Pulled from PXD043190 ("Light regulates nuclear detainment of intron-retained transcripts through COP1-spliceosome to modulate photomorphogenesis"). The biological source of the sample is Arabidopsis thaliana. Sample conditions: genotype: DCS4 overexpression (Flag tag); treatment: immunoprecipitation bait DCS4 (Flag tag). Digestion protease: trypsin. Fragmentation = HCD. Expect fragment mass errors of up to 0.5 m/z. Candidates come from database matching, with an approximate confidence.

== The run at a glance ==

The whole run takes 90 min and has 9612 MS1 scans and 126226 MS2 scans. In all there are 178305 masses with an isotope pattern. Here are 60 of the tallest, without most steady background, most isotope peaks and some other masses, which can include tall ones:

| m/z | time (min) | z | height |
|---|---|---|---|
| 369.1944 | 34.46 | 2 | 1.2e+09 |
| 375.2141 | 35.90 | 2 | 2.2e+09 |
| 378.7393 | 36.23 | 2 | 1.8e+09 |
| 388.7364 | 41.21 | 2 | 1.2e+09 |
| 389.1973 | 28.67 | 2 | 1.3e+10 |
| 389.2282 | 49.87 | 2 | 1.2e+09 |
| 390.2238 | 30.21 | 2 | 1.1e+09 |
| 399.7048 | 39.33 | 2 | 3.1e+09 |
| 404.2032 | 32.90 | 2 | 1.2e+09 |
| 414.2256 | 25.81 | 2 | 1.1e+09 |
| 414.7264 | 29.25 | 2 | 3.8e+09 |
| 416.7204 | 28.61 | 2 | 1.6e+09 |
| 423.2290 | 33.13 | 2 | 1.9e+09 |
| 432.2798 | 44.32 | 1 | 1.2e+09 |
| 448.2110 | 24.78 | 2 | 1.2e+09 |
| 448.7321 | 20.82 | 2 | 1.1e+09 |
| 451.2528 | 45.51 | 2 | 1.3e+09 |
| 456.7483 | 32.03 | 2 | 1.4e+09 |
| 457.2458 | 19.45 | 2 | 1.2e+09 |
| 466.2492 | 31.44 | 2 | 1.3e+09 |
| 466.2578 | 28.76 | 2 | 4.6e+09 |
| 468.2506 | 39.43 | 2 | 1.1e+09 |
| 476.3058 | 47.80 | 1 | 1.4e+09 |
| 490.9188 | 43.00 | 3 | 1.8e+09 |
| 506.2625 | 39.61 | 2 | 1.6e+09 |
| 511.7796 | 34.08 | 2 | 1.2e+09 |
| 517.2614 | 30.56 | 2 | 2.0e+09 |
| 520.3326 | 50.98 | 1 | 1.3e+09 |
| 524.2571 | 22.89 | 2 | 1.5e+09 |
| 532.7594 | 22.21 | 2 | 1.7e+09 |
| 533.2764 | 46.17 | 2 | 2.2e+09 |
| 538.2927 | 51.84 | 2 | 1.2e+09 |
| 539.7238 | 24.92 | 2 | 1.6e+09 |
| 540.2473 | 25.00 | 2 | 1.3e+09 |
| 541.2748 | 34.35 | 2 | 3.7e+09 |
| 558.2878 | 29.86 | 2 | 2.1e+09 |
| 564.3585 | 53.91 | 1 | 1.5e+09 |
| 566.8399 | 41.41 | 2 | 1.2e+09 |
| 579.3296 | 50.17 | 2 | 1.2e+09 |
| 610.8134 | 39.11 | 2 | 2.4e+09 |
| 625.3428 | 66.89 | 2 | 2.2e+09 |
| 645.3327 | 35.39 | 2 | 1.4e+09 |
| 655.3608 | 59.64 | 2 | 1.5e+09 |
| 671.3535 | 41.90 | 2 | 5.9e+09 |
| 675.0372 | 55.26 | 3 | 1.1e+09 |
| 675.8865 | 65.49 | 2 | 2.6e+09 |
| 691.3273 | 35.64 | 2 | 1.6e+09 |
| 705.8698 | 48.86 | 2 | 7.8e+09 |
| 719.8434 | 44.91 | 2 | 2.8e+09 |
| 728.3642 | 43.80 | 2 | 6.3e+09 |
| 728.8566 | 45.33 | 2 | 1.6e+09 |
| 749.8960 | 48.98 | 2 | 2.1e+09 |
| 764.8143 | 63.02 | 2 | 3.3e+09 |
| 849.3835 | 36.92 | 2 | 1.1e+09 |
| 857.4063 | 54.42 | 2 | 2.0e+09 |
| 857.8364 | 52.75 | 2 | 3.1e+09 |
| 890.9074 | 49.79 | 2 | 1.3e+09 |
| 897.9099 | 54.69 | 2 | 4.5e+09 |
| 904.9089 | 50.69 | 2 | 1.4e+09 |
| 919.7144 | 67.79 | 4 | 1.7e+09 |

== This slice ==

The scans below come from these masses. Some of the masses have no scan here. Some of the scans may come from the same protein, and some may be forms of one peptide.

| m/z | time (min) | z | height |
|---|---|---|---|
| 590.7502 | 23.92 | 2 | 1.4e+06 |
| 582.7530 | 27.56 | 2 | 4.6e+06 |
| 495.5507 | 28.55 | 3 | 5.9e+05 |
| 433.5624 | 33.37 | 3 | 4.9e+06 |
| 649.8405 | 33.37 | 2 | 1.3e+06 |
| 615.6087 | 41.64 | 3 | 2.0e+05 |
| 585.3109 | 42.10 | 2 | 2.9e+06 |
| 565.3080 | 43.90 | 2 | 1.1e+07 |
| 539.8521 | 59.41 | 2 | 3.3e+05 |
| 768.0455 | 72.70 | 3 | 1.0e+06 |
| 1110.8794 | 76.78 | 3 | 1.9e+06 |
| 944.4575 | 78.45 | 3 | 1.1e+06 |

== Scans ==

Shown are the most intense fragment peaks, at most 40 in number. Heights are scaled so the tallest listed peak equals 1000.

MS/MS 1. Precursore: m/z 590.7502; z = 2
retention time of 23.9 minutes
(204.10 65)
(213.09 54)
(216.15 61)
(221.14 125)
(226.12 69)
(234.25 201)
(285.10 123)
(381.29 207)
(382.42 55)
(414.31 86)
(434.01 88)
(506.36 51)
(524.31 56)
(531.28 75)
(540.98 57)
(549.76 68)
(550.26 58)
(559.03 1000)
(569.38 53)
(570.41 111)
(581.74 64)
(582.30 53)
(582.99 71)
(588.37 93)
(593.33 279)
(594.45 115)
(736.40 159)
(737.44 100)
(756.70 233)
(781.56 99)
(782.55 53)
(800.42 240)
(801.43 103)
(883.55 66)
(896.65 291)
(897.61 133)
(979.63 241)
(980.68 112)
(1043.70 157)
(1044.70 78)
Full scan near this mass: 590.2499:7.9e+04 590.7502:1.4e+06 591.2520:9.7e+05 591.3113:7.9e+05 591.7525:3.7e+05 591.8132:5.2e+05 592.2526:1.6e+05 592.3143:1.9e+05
Match: HM(+15.99)DSTPDFSK
Estimated probability: 0.99
Fragment matches: y2-H2O at 216.15, y2 at 234.25, b2 at 285.10, y3 at 381.29, y3 isotope at 382.42, b5-H2O at 570.41, b5 at 588.37, y5 at 593.33, y5 isotope at 594.45, y7 at 781.56, b7 at 800.42, b7 isotope at 801.43, y8 at 896.65, y8 isotope at 897.61, y9 at 1043.70, y9 isotope at 1044.70

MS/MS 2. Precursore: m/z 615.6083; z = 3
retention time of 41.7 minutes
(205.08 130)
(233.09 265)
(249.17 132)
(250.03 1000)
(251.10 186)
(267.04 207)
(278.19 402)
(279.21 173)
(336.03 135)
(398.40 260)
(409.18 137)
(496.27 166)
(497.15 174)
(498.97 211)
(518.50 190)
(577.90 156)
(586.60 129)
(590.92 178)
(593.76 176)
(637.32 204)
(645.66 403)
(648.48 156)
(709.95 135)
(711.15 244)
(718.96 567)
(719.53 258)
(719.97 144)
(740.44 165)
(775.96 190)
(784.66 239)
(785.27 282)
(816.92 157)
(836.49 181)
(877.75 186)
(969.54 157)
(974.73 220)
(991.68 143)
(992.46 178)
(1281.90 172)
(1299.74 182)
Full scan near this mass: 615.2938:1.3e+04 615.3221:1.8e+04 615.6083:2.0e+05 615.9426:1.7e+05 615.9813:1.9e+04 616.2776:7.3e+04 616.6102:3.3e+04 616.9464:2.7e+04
Match: NYMFGLQGGHNEVNQH
Estimated probability: 0.99
Fragment matches: y4++ at 249.17, b2 at 278.19, y3 at 398.40, b3 at 409.18, y9++ at 496.27, y4 at 497.15, y15+++ at 577.90, y12++ at 645.66, y13-H2O++ at 709.95, y13++ at 718.96, y6 at 740.44, y14++ at 784.66, b7-H2O or b15-H2O++ at 836.49, y7 at 877.75, y9 at 991.68

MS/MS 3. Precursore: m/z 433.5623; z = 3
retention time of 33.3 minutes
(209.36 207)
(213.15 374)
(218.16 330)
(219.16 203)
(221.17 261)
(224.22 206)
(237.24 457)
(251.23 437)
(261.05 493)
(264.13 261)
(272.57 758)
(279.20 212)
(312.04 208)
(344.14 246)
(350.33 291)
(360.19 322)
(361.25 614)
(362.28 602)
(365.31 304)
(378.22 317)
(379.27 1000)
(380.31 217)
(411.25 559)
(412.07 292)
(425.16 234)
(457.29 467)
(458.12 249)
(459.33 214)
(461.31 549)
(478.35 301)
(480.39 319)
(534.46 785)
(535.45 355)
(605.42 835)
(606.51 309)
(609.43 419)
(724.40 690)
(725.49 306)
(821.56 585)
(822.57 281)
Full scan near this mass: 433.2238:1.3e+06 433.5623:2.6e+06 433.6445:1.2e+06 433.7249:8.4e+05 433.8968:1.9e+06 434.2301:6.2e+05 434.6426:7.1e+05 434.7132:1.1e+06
Match: KLHVPDEDFAK
Estimated probability: 0.99
Fragment matches: y2 at 218.16, b2-H2O at 224.22, b5-H2O++ at 279.20, y3 at 365.31, b3 at 379.27, b3 isotope at 380.31, y7++ at 411.25, b4 at 478.35, y4 at 480.39, y5 at 609.43, y6 at 724.40, y6 isotope at 725.49, y7 at 821.56, y7 isotope at 822.57

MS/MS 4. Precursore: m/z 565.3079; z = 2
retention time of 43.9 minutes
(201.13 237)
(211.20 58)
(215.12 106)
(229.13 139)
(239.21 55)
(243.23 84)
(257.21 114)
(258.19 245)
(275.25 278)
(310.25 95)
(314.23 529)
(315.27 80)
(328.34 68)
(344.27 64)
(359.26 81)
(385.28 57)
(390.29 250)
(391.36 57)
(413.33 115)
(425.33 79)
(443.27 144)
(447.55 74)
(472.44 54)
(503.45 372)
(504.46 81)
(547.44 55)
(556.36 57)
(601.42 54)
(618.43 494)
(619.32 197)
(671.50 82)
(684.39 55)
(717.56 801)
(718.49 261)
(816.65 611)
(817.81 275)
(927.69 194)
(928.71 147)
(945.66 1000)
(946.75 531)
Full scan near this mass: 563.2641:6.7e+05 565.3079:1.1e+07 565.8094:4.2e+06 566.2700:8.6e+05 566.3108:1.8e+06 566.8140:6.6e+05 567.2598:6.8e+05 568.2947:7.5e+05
Match: AIEVVDLDQK
Estimated probability: 0.99
Fragment matches: y2-H2O at 257.21, y2-NH3 at 258.19, y2 at 275.25, b3 at 314.23, y6++ at 359.26, a4 at 385.28, y3 at 390.29, y3 isotope at 391.36, b4 at 413.33, y4 at 503.45, y4 isotope at 504.46, precursor-H2O++ at 556.36, y5-NH3 at 601.42, y5 at 618.43, y5 isotope at 619.32, y6 at 717.56, y6 isotope at 718.49, y7 at 816.65, y7 isotope at 817.81, y8 at 945.66, y8 isotope at 946.75

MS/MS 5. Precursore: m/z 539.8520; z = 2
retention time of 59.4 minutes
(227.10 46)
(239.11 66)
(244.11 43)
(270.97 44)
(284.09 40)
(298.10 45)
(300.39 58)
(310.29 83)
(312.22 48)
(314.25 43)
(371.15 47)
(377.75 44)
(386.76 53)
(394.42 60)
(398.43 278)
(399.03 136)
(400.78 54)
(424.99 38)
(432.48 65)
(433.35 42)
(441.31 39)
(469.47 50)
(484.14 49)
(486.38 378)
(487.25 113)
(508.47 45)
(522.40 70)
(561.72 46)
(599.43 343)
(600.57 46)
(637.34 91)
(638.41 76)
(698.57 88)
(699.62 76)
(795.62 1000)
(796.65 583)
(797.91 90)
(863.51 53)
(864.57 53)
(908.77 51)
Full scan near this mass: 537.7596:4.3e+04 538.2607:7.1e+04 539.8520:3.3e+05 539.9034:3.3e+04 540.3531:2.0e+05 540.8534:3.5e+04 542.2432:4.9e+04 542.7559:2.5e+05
Match: VAIPVIPTIR
Estimated probability: 0.99
Fragment matches: y5++ at 300.39, y7++ at 398.43, y4-NH3 at 469.47, y4 at 486.38, y4 isotope at 487.25, y5 at 599.43, y5 isotope at 600.57, y6 at 698.57, y7 at 795.62, y7 isotope at 796.65, y8 at 908.77

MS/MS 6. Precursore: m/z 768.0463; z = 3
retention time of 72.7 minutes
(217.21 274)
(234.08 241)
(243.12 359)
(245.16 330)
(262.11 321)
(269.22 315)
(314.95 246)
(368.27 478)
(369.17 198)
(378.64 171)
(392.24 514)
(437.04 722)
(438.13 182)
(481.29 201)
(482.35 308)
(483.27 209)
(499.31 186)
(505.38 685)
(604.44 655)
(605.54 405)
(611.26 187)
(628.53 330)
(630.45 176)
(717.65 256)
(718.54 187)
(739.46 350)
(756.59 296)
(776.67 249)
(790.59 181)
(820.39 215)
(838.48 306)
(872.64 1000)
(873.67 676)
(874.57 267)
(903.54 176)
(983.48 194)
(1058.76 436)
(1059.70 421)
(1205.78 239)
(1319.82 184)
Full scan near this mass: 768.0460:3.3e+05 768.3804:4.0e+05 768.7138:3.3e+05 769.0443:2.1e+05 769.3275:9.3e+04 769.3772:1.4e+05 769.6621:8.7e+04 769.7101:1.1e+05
Match: EAGQNQQVQNFGEPFFLVIH
Estimated probability: 0.99
Fragment matches: y2 at 269.22, y5++ or b6++ at 314.95, y3 at 368.27, y7++ at 437.04, y4 at 481.29, b5-H2O at 482.35, b6-NH3 at 611.26, y5 at 628.53, b7-NH3 at 739.46, b7 at 756.59, y7 at 872.64, y7 isotope at 873.67, b9 at 983.48, y9 at 1058.76, y10 at 1205.78, y11 at 1319.82

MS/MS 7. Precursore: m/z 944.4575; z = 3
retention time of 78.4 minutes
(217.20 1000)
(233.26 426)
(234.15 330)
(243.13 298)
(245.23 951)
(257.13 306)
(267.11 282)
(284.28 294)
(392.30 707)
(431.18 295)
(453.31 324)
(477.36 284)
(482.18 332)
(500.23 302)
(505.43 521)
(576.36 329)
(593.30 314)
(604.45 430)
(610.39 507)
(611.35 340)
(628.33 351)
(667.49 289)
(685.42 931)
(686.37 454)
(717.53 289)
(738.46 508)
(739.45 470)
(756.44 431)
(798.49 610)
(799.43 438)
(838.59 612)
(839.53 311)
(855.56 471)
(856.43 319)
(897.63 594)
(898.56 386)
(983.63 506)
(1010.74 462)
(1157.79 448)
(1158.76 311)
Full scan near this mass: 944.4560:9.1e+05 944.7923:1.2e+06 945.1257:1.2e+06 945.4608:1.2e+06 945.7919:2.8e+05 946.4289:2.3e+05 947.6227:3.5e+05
Relative to scan 6, the neutral mass is about 529.23 Da heavier. Recurring here: that scan's b7 and b9. Shifted by that mass: scan 6's y2 to 798.49 (y7 here), y3 to 897.63 (y8 here), y4 to 1010.74 (y9 here), y5 to 1157.79 (y10 here).
Match: EAGQNQQVQNFGEPFFLVIHEGETL
Estimated probability: 0.90
Fragment matches: y2 at 233.26, b5 at 500.23, b6-H2O at 610.39, b6 at 628.33, y6-H2O at 667.49, y6 at 685.42, y6 isotope at 686.37, b7-H2O at 738.46, b7 at 756.44, y7 at 798.49, b8 at 855.56, b8 isotope at 856.43, y8 at 897.63, y8 isotope at 898.56, b9 at 983.63, y9 at 1010.74, y10 at 1157.79, y10 isotope at 1158.76

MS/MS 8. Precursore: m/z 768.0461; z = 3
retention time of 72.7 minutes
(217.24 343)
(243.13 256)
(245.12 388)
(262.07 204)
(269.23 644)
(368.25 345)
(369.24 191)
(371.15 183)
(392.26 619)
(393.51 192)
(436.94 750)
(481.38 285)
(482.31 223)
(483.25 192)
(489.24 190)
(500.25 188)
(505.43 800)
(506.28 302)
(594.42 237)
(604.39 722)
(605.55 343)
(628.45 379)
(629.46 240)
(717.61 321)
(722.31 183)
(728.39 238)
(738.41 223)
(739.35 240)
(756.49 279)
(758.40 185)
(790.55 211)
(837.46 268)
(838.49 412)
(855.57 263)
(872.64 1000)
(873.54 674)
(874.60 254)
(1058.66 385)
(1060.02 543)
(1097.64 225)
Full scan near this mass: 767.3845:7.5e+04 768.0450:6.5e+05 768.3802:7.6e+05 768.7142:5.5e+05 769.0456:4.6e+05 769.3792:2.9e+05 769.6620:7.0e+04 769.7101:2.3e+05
The same precursor as scan 6 and at about the same time. Shared peaks include that scan's b7, y2, y3, y4, y5, y7, y7++ and y9.
Match: EAGQNQQVQNFGEPFFLVIH
Estimated probability: 0.99
Fragment matches: y2 at 269.23, y3 at 368.25, y7++ at 436.94, y4 at 481.38, b5 at 500.25, y10-H2O++ at 594.42, y5 at 628.45, a7 at 728.39, b7-H2O at 738.41, b7-NH3 at 739.35, b7 at 756.49, b8-H2O at 837.46, b8 at 855.57, y7 at 872.64, y7 isotope at 873.54, y9 at 1058.66, b10 at 1097.64

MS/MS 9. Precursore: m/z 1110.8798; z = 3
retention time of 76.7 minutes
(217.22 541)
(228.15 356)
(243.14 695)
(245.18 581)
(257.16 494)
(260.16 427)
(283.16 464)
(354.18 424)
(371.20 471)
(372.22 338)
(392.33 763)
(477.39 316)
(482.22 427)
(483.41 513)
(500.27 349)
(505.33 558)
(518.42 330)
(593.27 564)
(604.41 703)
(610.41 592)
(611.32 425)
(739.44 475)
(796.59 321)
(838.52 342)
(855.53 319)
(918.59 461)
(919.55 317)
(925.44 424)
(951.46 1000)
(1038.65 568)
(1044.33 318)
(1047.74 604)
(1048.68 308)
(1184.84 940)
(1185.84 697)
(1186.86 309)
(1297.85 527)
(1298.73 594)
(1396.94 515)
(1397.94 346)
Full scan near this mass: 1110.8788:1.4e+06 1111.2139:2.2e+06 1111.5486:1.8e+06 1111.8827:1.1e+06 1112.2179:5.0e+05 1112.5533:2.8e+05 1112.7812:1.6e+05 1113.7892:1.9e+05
Relative to scan 7, this peptide measures about 499.27 Da heavier. The peaks in common include scan 7's b5 and b8. Shifted by that mass: that scan's y6 to 1184.84 (y10 here), y7 to 1297.85 (y11 here), y8 to 1396.94 (y12 here).
Match: EAGQNQQVQNFGEPFFLVIHEGETLEEIK
Estimated probability: 0.90
Fragment matches: b5 at 500.27, y4 at 518.42, b8 at 855.53, y8 at 918.59, y8 isotope at 919.55, y16++ at 951.46, y18++ at 1044.33, y9 at 1047.74, y9 isotope at 1048.68, y10 at 1184.84, y10 isotope at 1185.84, y11 at 1297.85, y12 at 1396.94, y12 isotope at 1397.94

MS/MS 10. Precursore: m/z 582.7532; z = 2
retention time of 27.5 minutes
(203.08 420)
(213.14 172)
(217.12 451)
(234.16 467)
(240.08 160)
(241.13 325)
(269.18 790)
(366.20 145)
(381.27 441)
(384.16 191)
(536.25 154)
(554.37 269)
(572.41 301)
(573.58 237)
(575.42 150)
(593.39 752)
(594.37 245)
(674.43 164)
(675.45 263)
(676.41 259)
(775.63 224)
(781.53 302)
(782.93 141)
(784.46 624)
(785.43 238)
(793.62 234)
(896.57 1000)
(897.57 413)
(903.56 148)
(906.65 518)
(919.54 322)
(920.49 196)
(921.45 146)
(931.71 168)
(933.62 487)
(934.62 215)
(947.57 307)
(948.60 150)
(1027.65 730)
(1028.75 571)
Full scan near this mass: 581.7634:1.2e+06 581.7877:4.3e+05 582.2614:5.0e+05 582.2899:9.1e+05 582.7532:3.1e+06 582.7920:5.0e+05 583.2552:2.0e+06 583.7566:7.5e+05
Against scan 1, the neutral mass is about 15.99 Da lighter. Shared peaks include scan 1's y2, y3, y5, y7 and y8. Shifted by that mass: scan 1's b2 to 269.18, b5 to 572.41, b7 to 784.46, y9 to 1027.65.
Match: HMDSTPDFSK
Estimated probability: 0.99
Fragment matches: y2 at 234.16, a2 at 241.13, b2 at 269.18, b3-H2O at 366.20, y3 at 381.27, b3 at 384.16, b5-H2O at 554.37, b5 at 572.41, y5-H2O at 575.42, y5 at 593.39, y5 isotope at 594.37, y7 at 781.53, b7 at 784.46, b7 isotope at 785.43, y8 at 896.57, y8 isotope at 897.57, a8 at 903.56, b8 at 931.71, y9 at 1027.65, y9 isotope at 1028.75

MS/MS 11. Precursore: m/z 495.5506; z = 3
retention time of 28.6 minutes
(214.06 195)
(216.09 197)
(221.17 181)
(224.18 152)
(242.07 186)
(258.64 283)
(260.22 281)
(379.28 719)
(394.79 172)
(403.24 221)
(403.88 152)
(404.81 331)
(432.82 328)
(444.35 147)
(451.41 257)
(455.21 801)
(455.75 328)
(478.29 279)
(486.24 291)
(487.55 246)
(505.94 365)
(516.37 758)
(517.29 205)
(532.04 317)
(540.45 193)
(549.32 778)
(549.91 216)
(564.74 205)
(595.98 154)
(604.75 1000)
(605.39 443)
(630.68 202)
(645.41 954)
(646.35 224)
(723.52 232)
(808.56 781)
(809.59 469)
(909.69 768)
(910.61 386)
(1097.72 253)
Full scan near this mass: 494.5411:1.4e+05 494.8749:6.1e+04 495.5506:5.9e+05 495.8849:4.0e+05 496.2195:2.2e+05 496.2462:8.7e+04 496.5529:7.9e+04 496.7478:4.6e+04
Match: DGSQSTTYEHGFR
Estimated probability: 0.99
Fragment matches: b3-H2O at 242.07, b3 at 260.22, y3 at 379.28, y6++ at 404.81, y7++ at 455.21, y8++ at 505.94, y4 at 516.37, y4 isotope at 517.29, y9-H2O++ at 540.45, y9++ at 549.32, y5 at 645.41, y5 isotope at 646.35, y6 at 808.56, y6 isotope at 809.59, y7 at 909.69, y7 isotope at 910.61, y9 at 1097.72

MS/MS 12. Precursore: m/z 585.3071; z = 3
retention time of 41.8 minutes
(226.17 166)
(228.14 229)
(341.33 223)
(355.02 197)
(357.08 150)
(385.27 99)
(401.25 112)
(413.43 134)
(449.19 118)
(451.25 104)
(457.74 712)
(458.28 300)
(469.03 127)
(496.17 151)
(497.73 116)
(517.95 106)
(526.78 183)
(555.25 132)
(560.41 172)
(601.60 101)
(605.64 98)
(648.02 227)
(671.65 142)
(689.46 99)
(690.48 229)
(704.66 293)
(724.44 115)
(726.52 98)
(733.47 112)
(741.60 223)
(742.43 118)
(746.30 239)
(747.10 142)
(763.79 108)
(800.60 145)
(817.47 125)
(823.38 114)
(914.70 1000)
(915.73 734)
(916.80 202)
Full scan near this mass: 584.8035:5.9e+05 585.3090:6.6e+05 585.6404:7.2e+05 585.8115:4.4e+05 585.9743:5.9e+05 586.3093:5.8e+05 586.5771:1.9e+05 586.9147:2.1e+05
Match: NLIQGNTVPQEVEQGK
Estimated probability: 0.99
Fragment matches: b2 at 228.14, b3 at 341.33, y8++ at 457.74, y5 at 560.41, y6 at 689.46, b7-NH3 at 724.44, b7 at 741.60, b7 isotope at 742.43, y7 at 817.47, y8 at 914.70, y8 isotope at 915.73

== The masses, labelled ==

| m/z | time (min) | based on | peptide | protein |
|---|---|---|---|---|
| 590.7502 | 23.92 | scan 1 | HM(+15.99)DSTPDFSK | CDKA-1 |
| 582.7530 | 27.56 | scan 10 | HMDSTPDFSK | CDKA-1 |
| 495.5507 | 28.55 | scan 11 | DGSQSTTYEHGFR | TMN7 |
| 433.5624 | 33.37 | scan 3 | KLHVPDEDFAK | UBP13 |
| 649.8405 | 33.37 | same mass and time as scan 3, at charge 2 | KLHVPDEDFAK | UBP13 |
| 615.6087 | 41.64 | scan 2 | NYMFGLQGGHNEVNQH | APUM1 (or a close relative) |
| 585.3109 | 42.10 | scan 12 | NLIQGNTVPQEVEQGK | TMN7 |
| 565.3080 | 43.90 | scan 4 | AIEVVDLDQK | APUM1 (or a close relative) |
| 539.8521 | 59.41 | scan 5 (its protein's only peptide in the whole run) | VAIPVIPTIR | Ankyrin repeat family protein (Q8GXW8) (rests on one peptide) |
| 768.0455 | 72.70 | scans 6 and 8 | EAGQNQQVQNFGEPFFLVIH | UBP13 |
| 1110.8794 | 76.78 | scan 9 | EAGQNQQVQNFGEPFFLVIHEGETLEEIK | UBP13 |
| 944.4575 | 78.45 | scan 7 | EAGQNQQVQNFGEPFFLVIHEGETL | UBP13 |

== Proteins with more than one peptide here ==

- Scans 2 and 4: 2 peptides of Pumilio homolog 1 (APUM1, Q9ZW07). These scans cover residues 340-355 and 723-732 of its 968 residues. Each could also come from a close relative.
- Scans 3, 6, 7, 8 and 9: 4 peptides of Ubiquitin C-terminal hydrolase 13 (UBP13, Q84WU2). These scans cover residues 1004-1032 and 1038-1048 of its 1115 residues.
- Scans 11 and 12: 2 peptides of Transmembrane 9 superfamily member 7 (TMN7, Q9LIC2). These scans cover residues 147-159 and 230-245 of its 641 residues.